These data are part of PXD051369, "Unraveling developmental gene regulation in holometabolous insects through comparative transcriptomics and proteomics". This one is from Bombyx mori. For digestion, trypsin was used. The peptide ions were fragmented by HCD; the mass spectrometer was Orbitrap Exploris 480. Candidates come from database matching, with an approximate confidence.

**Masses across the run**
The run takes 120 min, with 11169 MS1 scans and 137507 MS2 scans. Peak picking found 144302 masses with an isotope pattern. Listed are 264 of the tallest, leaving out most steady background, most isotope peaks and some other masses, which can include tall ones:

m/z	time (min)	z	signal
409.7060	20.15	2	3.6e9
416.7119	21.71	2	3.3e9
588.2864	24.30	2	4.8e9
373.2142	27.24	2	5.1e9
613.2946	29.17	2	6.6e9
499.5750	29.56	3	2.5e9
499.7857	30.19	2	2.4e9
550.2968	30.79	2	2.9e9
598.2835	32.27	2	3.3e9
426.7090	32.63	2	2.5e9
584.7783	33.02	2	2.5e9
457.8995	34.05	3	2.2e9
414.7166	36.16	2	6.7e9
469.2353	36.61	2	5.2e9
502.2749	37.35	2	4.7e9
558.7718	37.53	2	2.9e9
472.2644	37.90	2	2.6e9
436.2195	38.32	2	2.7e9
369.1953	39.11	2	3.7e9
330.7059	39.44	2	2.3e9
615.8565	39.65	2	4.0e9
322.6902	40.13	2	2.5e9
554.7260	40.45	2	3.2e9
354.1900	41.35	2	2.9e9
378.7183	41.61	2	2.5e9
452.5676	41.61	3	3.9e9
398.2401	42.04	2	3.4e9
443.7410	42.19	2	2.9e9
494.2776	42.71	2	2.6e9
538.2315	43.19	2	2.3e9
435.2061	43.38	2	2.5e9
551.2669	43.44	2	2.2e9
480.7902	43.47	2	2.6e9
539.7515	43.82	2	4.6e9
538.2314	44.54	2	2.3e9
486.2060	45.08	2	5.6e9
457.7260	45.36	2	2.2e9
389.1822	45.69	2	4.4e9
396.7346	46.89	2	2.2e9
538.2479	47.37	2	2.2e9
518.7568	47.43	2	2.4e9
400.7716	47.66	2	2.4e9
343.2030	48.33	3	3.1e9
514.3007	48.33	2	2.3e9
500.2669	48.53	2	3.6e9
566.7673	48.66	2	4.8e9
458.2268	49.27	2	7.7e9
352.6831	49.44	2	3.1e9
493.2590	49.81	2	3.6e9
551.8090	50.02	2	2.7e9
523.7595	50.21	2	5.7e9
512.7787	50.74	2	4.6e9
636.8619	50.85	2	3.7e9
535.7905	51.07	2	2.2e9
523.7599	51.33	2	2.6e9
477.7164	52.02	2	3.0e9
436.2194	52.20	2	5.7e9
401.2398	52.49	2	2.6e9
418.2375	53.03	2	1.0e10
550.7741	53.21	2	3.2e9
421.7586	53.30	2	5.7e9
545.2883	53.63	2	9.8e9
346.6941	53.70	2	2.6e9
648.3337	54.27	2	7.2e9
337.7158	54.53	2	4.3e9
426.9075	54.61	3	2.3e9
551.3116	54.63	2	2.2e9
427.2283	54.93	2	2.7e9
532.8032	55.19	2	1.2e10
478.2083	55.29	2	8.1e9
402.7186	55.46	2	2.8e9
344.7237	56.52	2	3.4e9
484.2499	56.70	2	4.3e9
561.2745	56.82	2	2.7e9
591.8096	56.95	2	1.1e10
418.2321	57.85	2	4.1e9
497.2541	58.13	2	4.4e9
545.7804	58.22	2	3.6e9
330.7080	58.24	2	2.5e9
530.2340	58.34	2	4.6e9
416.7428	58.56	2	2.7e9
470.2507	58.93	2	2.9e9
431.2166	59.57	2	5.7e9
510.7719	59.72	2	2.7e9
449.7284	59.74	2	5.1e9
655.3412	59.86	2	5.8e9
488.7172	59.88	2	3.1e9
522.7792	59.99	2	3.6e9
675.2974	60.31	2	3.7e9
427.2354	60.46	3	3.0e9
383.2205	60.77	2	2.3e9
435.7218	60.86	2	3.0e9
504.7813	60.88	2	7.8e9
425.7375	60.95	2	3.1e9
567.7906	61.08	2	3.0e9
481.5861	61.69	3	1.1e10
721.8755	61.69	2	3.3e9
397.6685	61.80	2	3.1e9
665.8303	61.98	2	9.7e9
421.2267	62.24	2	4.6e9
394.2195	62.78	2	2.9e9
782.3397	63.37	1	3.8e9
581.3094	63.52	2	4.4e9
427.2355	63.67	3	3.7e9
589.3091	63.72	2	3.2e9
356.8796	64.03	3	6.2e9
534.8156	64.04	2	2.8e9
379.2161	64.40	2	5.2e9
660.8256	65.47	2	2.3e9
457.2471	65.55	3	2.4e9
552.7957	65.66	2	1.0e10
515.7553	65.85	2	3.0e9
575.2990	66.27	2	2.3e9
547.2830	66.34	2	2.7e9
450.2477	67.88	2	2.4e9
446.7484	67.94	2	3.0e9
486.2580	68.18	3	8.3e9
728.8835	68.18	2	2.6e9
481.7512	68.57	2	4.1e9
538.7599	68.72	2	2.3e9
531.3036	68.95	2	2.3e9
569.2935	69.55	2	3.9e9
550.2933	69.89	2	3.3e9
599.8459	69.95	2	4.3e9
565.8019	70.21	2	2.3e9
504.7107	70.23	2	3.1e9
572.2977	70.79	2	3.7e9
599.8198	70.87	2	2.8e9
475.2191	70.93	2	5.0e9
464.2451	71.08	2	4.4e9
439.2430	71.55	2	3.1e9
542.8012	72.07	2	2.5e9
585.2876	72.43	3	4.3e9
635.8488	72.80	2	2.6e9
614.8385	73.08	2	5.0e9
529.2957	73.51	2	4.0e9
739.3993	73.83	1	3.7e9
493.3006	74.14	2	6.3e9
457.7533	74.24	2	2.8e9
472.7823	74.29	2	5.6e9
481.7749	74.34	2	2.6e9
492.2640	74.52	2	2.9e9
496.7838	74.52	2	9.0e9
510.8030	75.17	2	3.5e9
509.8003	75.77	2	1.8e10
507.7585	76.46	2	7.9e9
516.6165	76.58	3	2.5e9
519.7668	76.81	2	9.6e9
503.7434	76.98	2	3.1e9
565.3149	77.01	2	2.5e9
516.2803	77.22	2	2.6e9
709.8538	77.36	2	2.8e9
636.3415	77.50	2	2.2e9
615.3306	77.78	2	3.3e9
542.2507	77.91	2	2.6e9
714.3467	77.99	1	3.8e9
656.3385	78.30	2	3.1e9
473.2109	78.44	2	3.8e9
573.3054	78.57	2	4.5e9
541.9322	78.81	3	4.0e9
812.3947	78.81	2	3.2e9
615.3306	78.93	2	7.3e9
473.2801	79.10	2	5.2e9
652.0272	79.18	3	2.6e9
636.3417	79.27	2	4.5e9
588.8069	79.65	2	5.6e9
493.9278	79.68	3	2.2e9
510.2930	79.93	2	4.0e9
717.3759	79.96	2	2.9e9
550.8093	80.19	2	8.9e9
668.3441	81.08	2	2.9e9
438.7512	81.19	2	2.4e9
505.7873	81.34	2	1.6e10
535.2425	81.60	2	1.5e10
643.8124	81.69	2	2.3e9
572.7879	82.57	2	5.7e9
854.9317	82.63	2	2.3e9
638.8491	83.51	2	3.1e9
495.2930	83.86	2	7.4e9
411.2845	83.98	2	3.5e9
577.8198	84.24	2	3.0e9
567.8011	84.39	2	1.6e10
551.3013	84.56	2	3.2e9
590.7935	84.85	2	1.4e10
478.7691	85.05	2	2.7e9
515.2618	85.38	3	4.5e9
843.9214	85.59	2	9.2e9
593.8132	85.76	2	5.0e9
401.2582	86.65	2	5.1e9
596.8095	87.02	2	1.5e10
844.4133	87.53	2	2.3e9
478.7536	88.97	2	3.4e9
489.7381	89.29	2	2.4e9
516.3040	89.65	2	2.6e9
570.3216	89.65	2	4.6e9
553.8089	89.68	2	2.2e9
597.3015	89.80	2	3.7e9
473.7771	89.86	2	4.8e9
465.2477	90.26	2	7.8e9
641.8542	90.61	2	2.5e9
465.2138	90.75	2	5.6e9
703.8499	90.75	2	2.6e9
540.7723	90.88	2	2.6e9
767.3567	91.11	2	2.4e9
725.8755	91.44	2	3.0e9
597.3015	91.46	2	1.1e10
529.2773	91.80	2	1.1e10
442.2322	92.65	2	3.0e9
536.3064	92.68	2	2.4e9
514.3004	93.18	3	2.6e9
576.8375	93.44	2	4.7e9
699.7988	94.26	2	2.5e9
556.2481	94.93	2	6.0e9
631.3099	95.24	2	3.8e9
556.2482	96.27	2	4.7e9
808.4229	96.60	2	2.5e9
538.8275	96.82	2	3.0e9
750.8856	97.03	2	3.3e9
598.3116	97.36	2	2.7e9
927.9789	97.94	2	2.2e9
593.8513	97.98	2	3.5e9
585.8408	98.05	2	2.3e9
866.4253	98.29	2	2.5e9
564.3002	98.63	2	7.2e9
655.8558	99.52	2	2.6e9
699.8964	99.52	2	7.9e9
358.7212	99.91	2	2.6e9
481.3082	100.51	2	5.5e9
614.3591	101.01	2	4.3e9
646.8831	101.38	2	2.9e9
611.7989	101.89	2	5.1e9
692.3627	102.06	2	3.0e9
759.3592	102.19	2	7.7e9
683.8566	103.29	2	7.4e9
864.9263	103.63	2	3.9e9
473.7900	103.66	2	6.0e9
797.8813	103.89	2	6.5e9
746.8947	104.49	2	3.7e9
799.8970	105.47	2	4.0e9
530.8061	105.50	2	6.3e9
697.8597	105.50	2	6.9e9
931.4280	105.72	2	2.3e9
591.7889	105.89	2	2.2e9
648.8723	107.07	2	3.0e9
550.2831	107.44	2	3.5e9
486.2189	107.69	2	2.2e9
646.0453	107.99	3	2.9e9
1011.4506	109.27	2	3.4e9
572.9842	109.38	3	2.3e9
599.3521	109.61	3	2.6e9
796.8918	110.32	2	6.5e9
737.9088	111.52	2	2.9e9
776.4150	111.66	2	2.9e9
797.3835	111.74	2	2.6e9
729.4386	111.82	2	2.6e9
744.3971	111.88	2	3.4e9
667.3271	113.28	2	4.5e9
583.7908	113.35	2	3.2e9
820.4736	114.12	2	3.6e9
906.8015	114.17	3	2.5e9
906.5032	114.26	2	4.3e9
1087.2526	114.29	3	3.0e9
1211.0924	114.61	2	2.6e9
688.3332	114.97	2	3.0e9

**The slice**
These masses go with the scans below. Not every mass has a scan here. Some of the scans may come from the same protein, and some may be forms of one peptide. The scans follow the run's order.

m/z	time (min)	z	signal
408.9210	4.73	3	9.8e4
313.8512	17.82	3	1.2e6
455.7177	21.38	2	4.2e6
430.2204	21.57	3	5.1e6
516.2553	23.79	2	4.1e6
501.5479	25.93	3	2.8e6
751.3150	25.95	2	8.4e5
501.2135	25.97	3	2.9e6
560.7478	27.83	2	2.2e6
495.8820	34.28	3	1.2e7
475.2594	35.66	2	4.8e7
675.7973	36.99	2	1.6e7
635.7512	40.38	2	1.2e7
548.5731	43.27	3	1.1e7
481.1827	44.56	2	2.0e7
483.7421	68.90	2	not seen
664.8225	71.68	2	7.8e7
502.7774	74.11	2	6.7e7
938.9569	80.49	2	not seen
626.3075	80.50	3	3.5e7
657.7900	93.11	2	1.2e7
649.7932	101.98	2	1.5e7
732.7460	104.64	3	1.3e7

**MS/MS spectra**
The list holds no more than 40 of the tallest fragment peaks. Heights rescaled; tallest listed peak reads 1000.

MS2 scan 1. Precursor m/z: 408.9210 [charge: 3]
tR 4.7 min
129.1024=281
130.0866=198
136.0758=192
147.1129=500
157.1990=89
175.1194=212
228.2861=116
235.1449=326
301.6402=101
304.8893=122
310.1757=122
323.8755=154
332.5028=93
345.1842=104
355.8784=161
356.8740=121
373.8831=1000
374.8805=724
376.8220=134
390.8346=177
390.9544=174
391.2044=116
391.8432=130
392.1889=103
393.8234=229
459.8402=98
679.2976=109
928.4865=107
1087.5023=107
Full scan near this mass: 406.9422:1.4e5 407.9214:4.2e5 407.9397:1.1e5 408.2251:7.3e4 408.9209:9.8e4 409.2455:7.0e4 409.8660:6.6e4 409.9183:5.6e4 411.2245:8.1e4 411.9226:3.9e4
Putative peptide: no reliable match

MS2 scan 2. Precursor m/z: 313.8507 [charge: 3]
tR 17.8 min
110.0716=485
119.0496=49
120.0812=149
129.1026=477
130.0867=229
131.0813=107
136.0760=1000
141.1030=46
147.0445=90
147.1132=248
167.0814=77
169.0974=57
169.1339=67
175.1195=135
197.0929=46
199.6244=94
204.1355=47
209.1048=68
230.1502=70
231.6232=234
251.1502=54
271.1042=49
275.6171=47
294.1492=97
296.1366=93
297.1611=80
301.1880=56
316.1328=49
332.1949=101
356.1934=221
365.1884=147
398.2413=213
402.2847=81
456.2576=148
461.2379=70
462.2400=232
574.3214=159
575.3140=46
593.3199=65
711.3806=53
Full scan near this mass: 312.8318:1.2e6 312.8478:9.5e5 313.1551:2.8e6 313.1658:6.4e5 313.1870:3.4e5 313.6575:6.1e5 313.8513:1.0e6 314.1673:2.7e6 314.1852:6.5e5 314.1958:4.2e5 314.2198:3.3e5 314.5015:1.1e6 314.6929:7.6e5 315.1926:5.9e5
Putative peptide: RAIDHVTK (probable, 90%)
Protein: Carboxylic ester hydrolase (A0A8R2AMV7)
Ion assignments:
110.0716	immonium H
129.1026	y(1)-H2O
130.0867	y(1)-NH3
147.1132	y(1)
230.1502	y(2)-H2O
297.1611	b(5)++
456.2576	b(4)
575.3140	b(5)-H2O
593.3199	b(5)
Apparently also in the isolation window: ASAHLEGGAK [z=3] - y(4) 332.1949, y(5) 461.2379, y(6) 574.3214, y(7) 711.3806

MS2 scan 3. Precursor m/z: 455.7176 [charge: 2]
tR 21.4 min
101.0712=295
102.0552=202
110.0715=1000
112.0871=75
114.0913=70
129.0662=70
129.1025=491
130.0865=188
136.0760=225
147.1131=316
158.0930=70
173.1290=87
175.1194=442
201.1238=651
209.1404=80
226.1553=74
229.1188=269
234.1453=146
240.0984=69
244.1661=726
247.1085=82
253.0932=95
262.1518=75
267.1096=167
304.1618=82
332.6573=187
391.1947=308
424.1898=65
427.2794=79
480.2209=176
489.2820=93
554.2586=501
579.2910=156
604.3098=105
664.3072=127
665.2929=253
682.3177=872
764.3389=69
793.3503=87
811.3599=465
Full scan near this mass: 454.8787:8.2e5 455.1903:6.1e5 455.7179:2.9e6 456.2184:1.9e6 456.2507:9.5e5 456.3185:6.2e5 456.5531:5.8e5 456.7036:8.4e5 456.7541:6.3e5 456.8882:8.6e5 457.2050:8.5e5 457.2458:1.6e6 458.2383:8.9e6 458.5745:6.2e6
Putative peptide: VEQYSER (confident, 99%)
Protein: Carboxylic ester hydrolase (A0A8R2AMV7)
Ion assignments:
101.0712	immonium Q
102.0552	immonium E
112.0871	immonium R-NH3
136.0760	immonium Y
158.0930	y(1)-NH3
175.1194	y(1)
201.1238	a(2)
229.1188	b(2)
304.1618	y(2)
332.6573	y(5)-H2O++
391.1947	y(3)
554.2586	y(4)
664.3072	y(5)-H2O
665.2929	y(5)-NH3
682.3177	y(5)
793.3503	y(6)-H2O
811.3599	y(6)

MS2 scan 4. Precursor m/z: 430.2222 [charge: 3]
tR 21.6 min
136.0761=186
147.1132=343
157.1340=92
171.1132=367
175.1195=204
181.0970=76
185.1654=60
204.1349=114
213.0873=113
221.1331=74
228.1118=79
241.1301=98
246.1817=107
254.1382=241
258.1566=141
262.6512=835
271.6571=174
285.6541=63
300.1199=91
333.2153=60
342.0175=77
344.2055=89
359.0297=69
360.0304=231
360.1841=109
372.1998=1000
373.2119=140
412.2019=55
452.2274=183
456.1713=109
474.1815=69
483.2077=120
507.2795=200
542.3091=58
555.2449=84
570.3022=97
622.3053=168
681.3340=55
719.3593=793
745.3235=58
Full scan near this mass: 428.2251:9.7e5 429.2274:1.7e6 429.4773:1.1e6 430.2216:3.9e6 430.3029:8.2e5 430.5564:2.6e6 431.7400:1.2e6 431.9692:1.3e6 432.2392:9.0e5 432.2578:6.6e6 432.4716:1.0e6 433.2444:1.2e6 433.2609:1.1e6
Putative peptide: TRNPTPDSSSVK (confident, 99%)
Protein: Carboxylic ester hydrolase (A0A8R2AMV7)
Ion assignments:
147.1132	y(1)
213.0873	internal-PD
241.1301	b(2)-NH3
246.1817	y(2)
258.1566	b(2)
285.6541	b(5)++
300.1199	internal-PDS
333.2153	y(3)
344.2055	a(3)
360.1841	y(7)++
372.1998	b(3)
452.2274	b(4)-NH3
474.1815	internal-PDSSS
507.2795	y(5)
542.3091	a(5)
570.3022	b(5)
622.3053	y(6)
719.3593	y(7)

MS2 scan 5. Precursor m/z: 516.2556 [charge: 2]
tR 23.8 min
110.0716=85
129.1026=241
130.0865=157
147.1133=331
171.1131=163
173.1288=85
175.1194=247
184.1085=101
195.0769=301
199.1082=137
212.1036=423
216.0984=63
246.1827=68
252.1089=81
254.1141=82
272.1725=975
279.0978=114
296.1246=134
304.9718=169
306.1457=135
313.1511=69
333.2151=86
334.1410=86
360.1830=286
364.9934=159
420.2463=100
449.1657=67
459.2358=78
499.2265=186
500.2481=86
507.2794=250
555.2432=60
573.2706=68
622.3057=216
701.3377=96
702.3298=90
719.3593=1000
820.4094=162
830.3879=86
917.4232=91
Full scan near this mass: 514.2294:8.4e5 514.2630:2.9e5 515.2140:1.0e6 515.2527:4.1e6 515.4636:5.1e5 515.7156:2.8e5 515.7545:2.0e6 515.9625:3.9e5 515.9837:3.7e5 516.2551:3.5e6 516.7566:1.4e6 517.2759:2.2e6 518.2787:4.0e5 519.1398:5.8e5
Against scan 4, the neutral mass is about 257.15 Da lighter. The peaks in common include that scan's y(1), y(2), y(3), y(5), y(6), y(7) and y(7)++. Shifted by that mass: scan 4's b(5) to 313.1511 (b(3) here).
Putative peptide: NPTPDSSSVK (confident, 99%)
Protein: Carboxylic ester hydrolase (A0A8R2AMV7)
Ion assignments:
129.1026	y(1)-H2O
130.0865	y(1)-NH3
147.1133	y(1)
171.1131	internal-PT-CO
184.1085	a(2)
195.0769	b(2)-NH3
199.1082	internal-PT
212.1036	b(2)
246.1827	y(2)
296.1246	b(3)-NH3
313.1511	b(3)
333.2151	y(3)
360.1830	y(7)++
420.2463	y(4)
459.2358	y(9)++
507.2794	y(5)
622.3057	y(6)
702.3298	y(7)-NH3
719.3593	y(7)
820.4094	y(8)

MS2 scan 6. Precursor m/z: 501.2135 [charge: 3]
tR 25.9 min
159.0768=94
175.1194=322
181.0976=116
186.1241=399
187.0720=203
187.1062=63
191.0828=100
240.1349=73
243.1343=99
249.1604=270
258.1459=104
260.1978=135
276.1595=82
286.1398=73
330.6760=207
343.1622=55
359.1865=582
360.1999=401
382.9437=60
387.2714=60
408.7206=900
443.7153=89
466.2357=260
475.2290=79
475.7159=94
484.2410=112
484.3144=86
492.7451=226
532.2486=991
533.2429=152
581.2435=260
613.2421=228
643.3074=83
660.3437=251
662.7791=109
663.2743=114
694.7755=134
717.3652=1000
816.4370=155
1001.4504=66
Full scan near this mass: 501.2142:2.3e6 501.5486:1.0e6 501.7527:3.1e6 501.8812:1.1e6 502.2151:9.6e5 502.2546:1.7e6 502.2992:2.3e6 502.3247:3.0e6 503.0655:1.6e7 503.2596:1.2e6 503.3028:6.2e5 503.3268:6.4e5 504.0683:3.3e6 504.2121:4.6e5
Putative peptide: IYC[Carbamidomethyl]DGGRPC[Carbamidomethyl]M[Oxidation]EK (probable, 90%)
Protein: Carboxylic ester hydrolase (A0A8R2AMV7)
Ion assignments:
249.1604	a(2)
258.1459	y(2)-H2O
276.1595	y(2)
443.7153	y(8)-CH4SO++
475.7159	y(8)++
581.2435	y(10)-CH4SO++
613.2421	y(10)++
694.7755	y(11)++
1001.4504	y(9)-CH4SO

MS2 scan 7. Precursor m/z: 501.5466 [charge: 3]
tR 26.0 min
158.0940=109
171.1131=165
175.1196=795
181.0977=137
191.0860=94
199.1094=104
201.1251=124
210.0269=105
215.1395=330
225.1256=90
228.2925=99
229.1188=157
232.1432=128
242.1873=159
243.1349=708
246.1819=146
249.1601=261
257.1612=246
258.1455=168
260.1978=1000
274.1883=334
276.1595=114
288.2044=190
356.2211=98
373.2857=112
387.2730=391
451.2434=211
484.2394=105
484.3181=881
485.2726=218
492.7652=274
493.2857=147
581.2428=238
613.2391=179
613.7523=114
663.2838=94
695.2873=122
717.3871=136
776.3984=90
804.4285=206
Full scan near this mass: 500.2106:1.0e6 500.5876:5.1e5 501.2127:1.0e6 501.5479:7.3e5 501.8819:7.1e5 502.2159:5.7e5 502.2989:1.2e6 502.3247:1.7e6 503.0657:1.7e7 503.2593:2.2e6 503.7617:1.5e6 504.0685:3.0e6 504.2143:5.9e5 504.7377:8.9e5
Putative peptide: no peptide assigned

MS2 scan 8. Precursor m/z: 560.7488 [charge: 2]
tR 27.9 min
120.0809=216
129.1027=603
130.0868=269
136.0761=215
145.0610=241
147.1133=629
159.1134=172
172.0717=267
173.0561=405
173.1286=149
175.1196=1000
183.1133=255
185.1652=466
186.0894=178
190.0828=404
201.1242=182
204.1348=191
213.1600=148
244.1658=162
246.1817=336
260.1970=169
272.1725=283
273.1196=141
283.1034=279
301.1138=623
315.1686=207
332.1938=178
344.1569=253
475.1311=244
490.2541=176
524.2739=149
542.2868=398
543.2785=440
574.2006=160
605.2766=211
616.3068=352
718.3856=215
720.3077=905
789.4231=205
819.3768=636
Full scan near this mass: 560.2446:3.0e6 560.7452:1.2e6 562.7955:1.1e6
Putative peptide: no confident match

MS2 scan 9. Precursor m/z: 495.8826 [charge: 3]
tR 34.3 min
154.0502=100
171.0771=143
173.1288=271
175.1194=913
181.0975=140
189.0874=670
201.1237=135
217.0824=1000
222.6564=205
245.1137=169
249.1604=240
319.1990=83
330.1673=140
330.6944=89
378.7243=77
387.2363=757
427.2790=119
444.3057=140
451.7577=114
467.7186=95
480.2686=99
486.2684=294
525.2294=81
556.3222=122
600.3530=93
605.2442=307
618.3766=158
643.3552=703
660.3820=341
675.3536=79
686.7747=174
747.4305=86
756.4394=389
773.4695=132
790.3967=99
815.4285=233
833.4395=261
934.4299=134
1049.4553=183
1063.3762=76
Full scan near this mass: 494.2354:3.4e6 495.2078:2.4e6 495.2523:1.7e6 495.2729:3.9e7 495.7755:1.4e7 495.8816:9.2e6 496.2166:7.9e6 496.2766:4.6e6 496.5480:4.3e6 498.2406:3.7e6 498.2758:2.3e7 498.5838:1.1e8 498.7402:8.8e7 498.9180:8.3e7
Against scan 6, the neutral mass is about 15.99 Da lighter. Moved by the same mass, divided by the ion's charge: that scan's y(8)++ to 467.7186, y(10)++ to 605.2442, y(11)++ to 686.7747.
Putative peptide: IYC[Carbamidomethyl]DGGRPC[Carbamidomethyl]MEK (probable, 90%)
Protein: Carboxylic ester hydrolase (A0A8R2AMV7)
Ion assignments:
249.1604	a(2)
467.7186	y(8)++
525.2294	y(9)++
605.2442	y(10)++
686.7747	y(11)++
934.4299	y(8)
1049.4553	y(9)
Apparently also in the isolation window: SEISELRR [z=2] - y(1) 175.1194, b(2) 217.0824, b(3) 330.1673, y(3) 444.3057, y(5) 660.3820, y(6) 773.4695, b(7) 815.4285

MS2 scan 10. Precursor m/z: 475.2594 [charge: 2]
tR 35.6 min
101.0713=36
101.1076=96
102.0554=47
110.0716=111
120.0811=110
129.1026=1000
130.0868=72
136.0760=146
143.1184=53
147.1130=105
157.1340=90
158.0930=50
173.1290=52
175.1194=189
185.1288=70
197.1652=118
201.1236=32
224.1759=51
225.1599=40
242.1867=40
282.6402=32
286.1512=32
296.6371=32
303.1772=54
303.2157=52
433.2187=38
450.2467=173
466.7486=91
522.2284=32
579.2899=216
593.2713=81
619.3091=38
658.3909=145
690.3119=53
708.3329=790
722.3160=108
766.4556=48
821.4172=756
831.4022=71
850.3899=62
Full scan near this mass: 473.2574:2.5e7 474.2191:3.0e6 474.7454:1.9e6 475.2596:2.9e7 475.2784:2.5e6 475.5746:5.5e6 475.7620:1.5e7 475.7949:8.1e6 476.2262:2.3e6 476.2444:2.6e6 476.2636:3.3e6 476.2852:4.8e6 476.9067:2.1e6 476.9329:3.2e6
Putative peptide: KLEEFGAR (confident, 99%)
Protein: Carboxylic ester hydrolase (A0A8R2AMV7)
Ion assignments:
101.1076	a(1)
102.0554	immonium E
120.0811	immonium F
158.0930	y(1)-NH3
175.1194	y(1)
224.1759	b(2)-H2O
225.1599	b(2)-NH3
242.1867	b(2)
286.1512	y(3)-NH3
303.1772	y(3)
433.2187	y(4)-NH3
450.2467	y(4)
466.7486	precursor-NH3++
579.2899	y(5)
708.3329	y(6)
821.4172	y(7)

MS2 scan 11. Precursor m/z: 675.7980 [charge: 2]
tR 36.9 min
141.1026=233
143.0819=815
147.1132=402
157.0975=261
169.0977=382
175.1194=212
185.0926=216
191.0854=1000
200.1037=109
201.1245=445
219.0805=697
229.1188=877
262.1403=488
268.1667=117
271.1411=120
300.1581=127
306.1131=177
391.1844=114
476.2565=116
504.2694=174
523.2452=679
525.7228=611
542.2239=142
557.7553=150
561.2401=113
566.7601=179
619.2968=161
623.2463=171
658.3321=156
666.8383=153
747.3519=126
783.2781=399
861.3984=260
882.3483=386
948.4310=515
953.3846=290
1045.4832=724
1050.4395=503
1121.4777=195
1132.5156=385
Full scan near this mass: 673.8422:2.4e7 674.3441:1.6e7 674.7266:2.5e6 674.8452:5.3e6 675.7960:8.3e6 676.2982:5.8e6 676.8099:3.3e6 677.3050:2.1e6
Putative peptide: VEAPAVC[Carbamidomethyl]NSC[Carbamidomethyl]DK with an M+1 precursor (confident, 99%)
Protein: LIM zinc-binding domain-containing protein (A0A8R2QXF8)
Ion assignments:
147.1132	y(1)
201.1245	a(2)
229.1188	b(2)
262.1403	y(2)
268.1667	internal-PAV
300.1581	b(3)
525.7228	y(9)++
561.2401	y(10)++
623.2463	y(5)
783.2781	y(6)
882.3483	y(7)
953.3846	y(8)
1050.4395	y(9)
1121.4777	y(10)

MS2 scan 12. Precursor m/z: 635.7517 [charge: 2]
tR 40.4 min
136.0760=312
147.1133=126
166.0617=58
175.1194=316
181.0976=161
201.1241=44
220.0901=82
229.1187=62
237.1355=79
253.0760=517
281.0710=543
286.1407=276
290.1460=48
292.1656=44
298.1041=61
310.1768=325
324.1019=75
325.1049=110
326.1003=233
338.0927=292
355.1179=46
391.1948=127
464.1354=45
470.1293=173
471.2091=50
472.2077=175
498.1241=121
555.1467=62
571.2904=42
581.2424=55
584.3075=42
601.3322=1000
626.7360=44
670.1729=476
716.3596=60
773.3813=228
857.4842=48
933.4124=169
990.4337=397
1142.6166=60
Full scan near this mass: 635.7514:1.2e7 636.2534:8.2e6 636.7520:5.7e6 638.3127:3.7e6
Putative peptide: C[Pyro-carbamidomethyl]HGC[Carbamidomethyl]GDPITDR (likely, 75%)
Protein: LIM zinc-binding domain-containing protein (A0A8R2QXF8), if the peptide is right
Ion assignments:
175.1194	y(1)
253.0760	a(2)
281.0710	b(2)
290.1460	y(2)
292.1656	y(5)-H2O++
338.0927	b(3)
355.1179	internal-HGC[Carbamidomethyl]
391.1948	y(3)
470.1293	a(4)
498.1241	b(4)
555.1467	b(5)
584.3075	y(5)-NH3
601.3322	y(5)
670.1729	b(6)
716.3596	y(6)
773.3813	y(7)
933.4124	y(8)
990.4337	y(9)

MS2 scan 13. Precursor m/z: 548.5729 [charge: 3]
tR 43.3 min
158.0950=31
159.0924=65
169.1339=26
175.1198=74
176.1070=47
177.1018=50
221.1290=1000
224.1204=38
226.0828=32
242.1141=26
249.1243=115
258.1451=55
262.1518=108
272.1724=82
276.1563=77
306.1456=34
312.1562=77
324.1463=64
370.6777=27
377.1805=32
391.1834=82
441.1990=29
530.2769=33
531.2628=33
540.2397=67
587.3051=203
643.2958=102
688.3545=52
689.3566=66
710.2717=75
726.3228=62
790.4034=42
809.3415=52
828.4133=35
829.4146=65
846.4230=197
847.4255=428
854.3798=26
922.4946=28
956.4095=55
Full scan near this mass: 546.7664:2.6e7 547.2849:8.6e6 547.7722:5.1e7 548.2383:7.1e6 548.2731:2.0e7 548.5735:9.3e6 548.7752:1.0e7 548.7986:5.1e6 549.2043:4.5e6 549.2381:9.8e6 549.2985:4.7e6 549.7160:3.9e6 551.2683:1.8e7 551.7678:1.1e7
Putative peptide: WHPEHFVC[Carbamidomethyl]NTC[Carbamidomethyl]R with an M+1 precursor (probable, 85%)
Protein: LIM zinc-binding domain-containing protein (A0A8R2QXF8)
Ion assignments:
158.0950	y(1)-NH3
159.0924	immonium W
175.1198	y(1)
324.1463	b(2)
710.2717	y(5)
809.3415	y(6)
956.4095	y(7)

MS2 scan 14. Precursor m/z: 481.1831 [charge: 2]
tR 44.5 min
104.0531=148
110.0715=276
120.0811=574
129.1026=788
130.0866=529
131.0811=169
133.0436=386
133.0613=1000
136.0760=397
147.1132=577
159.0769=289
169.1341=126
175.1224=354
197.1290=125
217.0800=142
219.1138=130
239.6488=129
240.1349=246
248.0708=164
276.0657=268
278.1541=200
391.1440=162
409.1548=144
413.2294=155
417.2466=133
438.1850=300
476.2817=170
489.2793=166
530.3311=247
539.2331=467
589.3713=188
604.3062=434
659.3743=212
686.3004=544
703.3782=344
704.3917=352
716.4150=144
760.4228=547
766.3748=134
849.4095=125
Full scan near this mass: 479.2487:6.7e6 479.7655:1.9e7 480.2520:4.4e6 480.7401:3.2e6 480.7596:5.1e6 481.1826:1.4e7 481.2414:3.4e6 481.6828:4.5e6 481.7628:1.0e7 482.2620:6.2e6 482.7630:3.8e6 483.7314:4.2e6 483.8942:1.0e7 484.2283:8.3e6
Putative peptide: DC[Carbamidomethyl]FTC[Carbamidomethyl]MK (confident, 99%)
Protein: LIM zinc-binding domain-containing protein (A0A8R2QXF8)
Ion assignments:
104.0531	immonium M
120.0811	immonium F
129.1026	y(1)-H2O
130.0866	y(1)-NH3
133.0436	immonium C(cam)
147.1132	y(1)
248.0708	a(2)
276.0657	b(2)
278.1541	y(2)
391.1440	internal-C[Carbamidomethyl]FT-H2O
409.1548	internal-C[Carbamidomethyl]FT
438.1850	y(3)
539.2331	y(4)
686.3004	y(5)

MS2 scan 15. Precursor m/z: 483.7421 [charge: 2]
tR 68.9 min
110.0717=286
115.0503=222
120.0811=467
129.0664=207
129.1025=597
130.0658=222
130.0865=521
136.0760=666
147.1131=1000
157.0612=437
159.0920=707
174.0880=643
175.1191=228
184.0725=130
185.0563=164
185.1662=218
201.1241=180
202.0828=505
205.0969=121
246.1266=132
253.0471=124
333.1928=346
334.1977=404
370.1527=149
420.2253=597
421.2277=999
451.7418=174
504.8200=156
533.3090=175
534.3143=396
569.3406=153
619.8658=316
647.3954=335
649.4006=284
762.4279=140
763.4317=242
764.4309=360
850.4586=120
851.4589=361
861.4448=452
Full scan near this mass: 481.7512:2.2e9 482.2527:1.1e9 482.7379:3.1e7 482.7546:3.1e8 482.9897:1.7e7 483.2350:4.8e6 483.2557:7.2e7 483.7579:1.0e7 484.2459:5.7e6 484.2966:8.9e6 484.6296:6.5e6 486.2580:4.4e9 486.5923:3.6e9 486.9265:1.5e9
Putative peptide: none found

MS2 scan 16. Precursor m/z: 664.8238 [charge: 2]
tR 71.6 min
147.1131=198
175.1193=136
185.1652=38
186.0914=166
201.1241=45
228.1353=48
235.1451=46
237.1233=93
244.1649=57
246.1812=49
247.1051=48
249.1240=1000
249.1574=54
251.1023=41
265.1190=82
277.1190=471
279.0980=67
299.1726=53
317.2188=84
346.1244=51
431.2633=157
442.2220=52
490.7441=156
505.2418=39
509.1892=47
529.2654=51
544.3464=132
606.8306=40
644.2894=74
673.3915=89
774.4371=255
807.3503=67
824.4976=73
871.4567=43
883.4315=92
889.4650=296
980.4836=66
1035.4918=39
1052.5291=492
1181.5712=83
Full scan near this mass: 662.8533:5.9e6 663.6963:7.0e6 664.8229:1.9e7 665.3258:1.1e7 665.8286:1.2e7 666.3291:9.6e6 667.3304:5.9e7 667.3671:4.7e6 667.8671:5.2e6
Putative peptide: FEYDTELNAVK (confident, 99%)
Protein: Carboxylic ester hydrolase (A0A8R2AMV7)
Ion assignments:
147.1131	y(1)
228.1353	internal-LN
246.1812	y(2)
249.1240	a(2)
251.1023	internal-YD-CO
277.1190	b(2)
279.0980	internal-YD
299.1726	internal-LNA
317.2188	y(3)
346.1244	internal-DTE
431.2633	y(4)
509.1892	internal-EYDT
544.3464	y(5)
673.3915	y(6)
774.4371	y(7)
871.4567	y(8)-H2O
889.4650	y(8)
1052.5291	y(9)
1181.5712	y(10)

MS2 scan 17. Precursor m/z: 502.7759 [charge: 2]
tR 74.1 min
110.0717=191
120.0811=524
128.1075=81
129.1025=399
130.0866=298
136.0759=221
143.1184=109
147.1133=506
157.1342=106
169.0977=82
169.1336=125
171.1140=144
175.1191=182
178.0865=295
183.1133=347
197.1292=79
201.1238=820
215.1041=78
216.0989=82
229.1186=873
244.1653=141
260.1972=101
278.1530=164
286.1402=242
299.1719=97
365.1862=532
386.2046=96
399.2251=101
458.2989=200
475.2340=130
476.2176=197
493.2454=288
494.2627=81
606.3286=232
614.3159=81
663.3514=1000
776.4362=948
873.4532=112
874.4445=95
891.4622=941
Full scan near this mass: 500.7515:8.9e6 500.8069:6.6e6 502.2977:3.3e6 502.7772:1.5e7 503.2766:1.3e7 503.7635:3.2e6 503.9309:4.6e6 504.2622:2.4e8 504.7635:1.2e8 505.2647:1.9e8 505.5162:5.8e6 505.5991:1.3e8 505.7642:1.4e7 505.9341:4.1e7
Putative peptide: IDLGLQSMK (confident, 99%)
Protein: Carboxylic ester hydrolase (A0A8R2AMV7)
Ion assignments:
129.1025	y(1)-H2O
130.0866	y(1)-NH3
143.1184	internal-LG-CO
147.1133	y(1)
171.1140	internal-LG
201.1238	a(2)
216.0989	internal-QS
229.1186	b(2)
278.1530	y(2)
286.1402	internal-DLG
299.1719	internal-GLQ
365.1862	y(3)
386.2046	internal-GLQS
399.2251	b(4)
475.2340	y(4)-H2O
476.2176	y(4)-NH3
493.2454	y(4)
494.2627	precursor-NH3++
606.3286	y(5)
663.3514	y(6)
776.4362	y(7)
873.4532	y(8)-H2O
874.4445	y(8)-NH3
891.4622	y(8)

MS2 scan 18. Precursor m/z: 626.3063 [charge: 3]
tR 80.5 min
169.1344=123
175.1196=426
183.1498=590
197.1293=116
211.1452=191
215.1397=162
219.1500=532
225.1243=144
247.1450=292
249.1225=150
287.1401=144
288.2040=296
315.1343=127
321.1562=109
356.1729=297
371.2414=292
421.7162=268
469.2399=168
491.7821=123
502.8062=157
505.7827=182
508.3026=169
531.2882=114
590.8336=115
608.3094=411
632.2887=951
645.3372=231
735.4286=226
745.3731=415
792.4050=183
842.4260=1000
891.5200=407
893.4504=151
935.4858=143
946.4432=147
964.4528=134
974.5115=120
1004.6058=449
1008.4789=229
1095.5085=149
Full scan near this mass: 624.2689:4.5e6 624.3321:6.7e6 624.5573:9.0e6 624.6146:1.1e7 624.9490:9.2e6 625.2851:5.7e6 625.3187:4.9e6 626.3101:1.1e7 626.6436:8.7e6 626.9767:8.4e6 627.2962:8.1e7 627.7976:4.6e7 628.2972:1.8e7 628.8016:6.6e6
Putative peptide: FAHLYSSTGAPIYMYR (probable, 90%)
Protein: Carboxylic ester hydrolase (A0A8R2AMV7)
Ion assignments:
175.1196	y(1)
321.1562	y(2)-NH3
356.1729	b(3)
421.7162	y(6)++
632.2887	y(4)
745.3731	y(5)
842.4260	y(6)
946.4432	b(9)-H2O
964.4528	b(9)

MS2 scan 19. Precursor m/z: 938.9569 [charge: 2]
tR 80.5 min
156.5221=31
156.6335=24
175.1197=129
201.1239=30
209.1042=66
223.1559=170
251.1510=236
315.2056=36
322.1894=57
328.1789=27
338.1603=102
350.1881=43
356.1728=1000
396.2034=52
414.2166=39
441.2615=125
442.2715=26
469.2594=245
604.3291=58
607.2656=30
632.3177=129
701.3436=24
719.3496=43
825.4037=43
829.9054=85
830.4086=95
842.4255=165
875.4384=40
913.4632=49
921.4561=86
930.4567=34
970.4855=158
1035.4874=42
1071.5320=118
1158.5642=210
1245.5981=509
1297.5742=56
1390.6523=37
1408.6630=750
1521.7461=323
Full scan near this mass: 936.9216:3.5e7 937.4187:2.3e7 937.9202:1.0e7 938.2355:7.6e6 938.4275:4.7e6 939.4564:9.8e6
Same neutral mass as scan 18, in a different charge state and at about the same time. The peaks in common include that scan's b(3), y(1) and y(6).
Putative peptide: FAHLYSSTGAPIYMYR (confident, 99%)
Protein: Carboxylic ester hydrolase (A0A8R2AMV7)
Ion assignments:
175.1197	y(1)
209.1042	internal-AH
223.1559	internal-HL-CO
251.1510	internal-HL
322.1894	internal-AHL
328.1789	a(3)
338.1603	b(3)-H2O
356.1728	b(3)
414.2166	internal-HLY
441.2615	a(4)
469.2594	b(4)
604.3291	a(5)
632.3177	b(5)
701.3436	b(6)-H2O
719.3496	b(6)
825.4037	y(6)-NH3
829.9054	y(14)++
830.4086	y(14)++ isotope
842.4255	y(6)
913.4632	y(7)
970.4855	y(8)
1035.4874	b(10)
1071.5320	y(9)
1158.5642	y(10)
1245.5981	y(11)
1521.7461	y(13)

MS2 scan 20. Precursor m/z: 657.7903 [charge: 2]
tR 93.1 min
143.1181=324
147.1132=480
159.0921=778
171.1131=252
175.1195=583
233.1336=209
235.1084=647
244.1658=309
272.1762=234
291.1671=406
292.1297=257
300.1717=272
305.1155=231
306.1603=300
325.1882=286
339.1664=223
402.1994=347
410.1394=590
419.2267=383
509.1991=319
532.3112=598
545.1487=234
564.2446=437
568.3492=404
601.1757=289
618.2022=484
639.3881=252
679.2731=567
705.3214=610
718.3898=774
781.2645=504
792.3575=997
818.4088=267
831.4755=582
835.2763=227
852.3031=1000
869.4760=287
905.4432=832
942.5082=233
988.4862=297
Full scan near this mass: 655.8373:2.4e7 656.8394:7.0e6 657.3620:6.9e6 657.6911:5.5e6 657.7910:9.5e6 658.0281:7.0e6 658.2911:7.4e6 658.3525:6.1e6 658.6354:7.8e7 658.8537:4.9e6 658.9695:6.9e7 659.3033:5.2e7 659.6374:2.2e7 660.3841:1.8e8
Putative peptide: DFM[Oxidation]ILDEEMR (confident, 99%)
Protein: Carboxylic ester hydrolase (A0A8R2AMV7)
Ion assignments:
175.1195	y(1)
235.1084	a(2)
306.1603	y(2)
410.1394	b(3)
564.2446	y(4)
679.2731	y(5)
792.3575	y(6)
905.4432	y(7)
988.4862	y(8)-CH4SO

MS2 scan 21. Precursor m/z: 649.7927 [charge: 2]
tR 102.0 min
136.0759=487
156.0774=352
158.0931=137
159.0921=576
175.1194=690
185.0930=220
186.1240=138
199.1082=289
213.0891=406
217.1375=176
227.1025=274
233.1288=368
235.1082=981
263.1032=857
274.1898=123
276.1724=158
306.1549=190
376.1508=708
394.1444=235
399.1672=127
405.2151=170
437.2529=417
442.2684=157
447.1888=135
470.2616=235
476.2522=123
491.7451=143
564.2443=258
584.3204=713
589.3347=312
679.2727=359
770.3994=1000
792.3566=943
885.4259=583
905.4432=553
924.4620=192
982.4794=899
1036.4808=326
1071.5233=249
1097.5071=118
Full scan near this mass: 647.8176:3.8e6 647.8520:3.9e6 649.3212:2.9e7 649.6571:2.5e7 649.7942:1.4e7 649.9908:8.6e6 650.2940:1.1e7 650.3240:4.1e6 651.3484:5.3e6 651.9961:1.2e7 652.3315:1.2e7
Compared with scan 20, the neutral mass is about 16.00 Da lighter. Recurring here: scan 20's y(1), y(4), y(5), y(6) and y(7). Shifted by that mass: that scan's b(3) to 394.1444.
Putative peptide: DFMILDEEMR (confident, 99%)
Protein: Carboxylic ester hydrolase (A0A8R2AMV7)
Ion assignments:
158.0931	y(1)-NH3
175.1194	y(1)
235.1082	a(2)
263.1032	b(2)
394.1444	b(3)
564.2443	y(4)
679.2727	y(5)
792.3566	y(6)
905.4432	y(7)
1036.4808	y(8)
Apparently also in the isolation window: FKELAPYDPDWFYVR [z=3] - y(2) 274.1898, b(2) 276.1724, b(3) 405.2151, y(3) 437.2529, y(4) 584.3204, b(5) 589.3347, y(5) 770.3994, y(6) 885.4259, y(7) 982.4794, y(8) 1097.5071

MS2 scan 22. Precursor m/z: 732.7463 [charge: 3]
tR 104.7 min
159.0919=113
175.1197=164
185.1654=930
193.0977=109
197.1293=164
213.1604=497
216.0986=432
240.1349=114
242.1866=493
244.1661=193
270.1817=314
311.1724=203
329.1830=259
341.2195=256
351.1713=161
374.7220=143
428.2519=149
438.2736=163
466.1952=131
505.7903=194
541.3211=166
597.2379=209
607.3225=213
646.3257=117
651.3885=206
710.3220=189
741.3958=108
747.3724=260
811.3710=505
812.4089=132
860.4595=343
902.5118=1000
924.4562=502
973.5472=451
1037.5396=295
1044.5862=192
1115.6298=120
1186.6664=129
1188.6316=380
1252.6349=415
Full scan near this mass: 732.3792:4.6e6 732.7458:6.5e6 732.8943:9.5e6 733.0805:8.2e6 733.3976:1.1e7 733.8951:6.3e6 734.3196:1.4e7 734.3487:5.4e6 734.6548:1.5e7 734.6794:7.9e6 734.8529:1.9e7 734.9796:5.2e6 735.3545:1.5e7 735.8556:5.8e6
Putative peptide: not identified
A peptide near this m/z would explain some peaks: IVSQLLTLMDGM[Oxidation]K [z=2] - b(2) 213.1604, y(3) 351.1713, b(4) 428.2519, y(4) 466.1952, y(5) 597.2379, y(6) 710.3220, y(7) 811.3710, y(8) 924.4562, y(9) 1037.5396, y(11) 1252.6349

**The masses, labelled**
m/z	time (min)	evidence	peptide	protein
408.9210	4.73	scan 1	unassigned	-
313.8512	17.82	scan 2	RAIDHVTK	Carboxylic ester hydrolase (A0A8R2AMV7)
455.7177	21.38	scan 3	VEQYSER	Carboxylic ester hydrolase (A0A8R2AMV7)
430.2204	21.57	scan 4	TRNPTPDSSSVK	Carboxylic ester hydrolase (A0A8R2AMV7)
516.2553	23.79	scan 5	NPTPDSSSVK	Carboxylic ester hydrolase (A0A8R2AMV7)
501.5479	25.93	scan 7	unassigned	-
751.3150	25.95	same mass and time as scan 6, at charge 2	IYC[Carbamidomethyl]DGGRPC[Carbamidomethyl]M[Oxidation]EK	Carboxylic ester hydrolase (A0A8R2AMV7)
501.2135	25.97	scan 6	IYC[Carbamidomethyl]DGGRPC[Carbamidomethyl]M[Oxidation]EK	Carboxylic ester hydrolase (A0A8R2AMV7)
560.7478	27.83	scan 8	unassigned	-
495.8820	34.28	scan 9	IYC[Carbamidomethyl]DGGRPC[Carbamidomethyl]MEK	Carboxylic ester hydrolase (A0A8R2AMV7)
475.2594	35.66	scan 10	KLEEFGAR	Carboxylic ester hydrolase (A0A8R2AMV7)
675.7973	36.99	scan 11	VEAPAVC[Carbamidomethyl]NSC[Carbamidomethyl]DK with an M+1 precursor	LIM zinc-binding domain-containing protein (A0A8R2QXF8)
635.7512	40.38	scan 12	C[Pyro-carbamidomethyl]HGC[Carbamidomethyl]GDPITDR (uncertain)	LIM zinc-binding domain-containing protein (A0A8R2QXF8), if the peptide is right
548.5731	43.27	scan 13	WHPEHFVC[Carbamidomethyl]NTC[Carbamidomethyl]R with an M+1 precursor	LIM zinc-binding domain-containing protein (A0A8R2QXF8)
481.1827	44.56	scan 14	DC[Carbamidomethyl]FTC[Carbamidomethyl]MK	LIM zinc-binding domain-containing protein (A0A8R2QXF8)
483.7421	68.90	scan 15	unassigned	-
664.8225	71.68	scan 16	FEYDTELNAVK	Carboxylic ester hydrolase (A0A8R2AMV7)
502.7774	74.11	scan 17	IDLGLQSMK	Carboxylic ester hydrolase (A0A8R2AMV7)
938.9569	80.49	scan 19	FAHLYSSTGAPIYMYR	Carboxylic ester hydrolase (A0A8R2AMV7)
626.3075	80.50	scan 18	FAHLYSSTGAPIYMYR	Carboxylic ester hydrolase (A0A8R2AMV7)
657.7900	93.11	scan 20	DFM[Oxidation]ILDEEMR	Carboxylic ester hydrolase (A0A8R2AMV7)
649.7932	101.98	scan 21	DFMILDEEMR	Carboxylic ester hydrolase (A0A8R2AMV7)
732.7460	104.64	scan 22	unassigned	-

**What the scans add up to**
- Scans 2, 3, 4, 5, 6, 9, 10, 16, 17, 18, 19, 20 and 21: 10 peptides of Carboxylic ester hydrolase (A0A8R2AMV7). These scans cover residues 381-388, 423-458, 487-494, 502-513, 523-539 and 548-559 of its 561 residues.
- Scans 11, 13 and 14: 3 peptides of LIM zinc-binding domain-containing protein (A0A8R2QXF8). These scans cover residues 5-16, 30-41 and 151-157 of its 180 residues. Scan 12 may belong here too.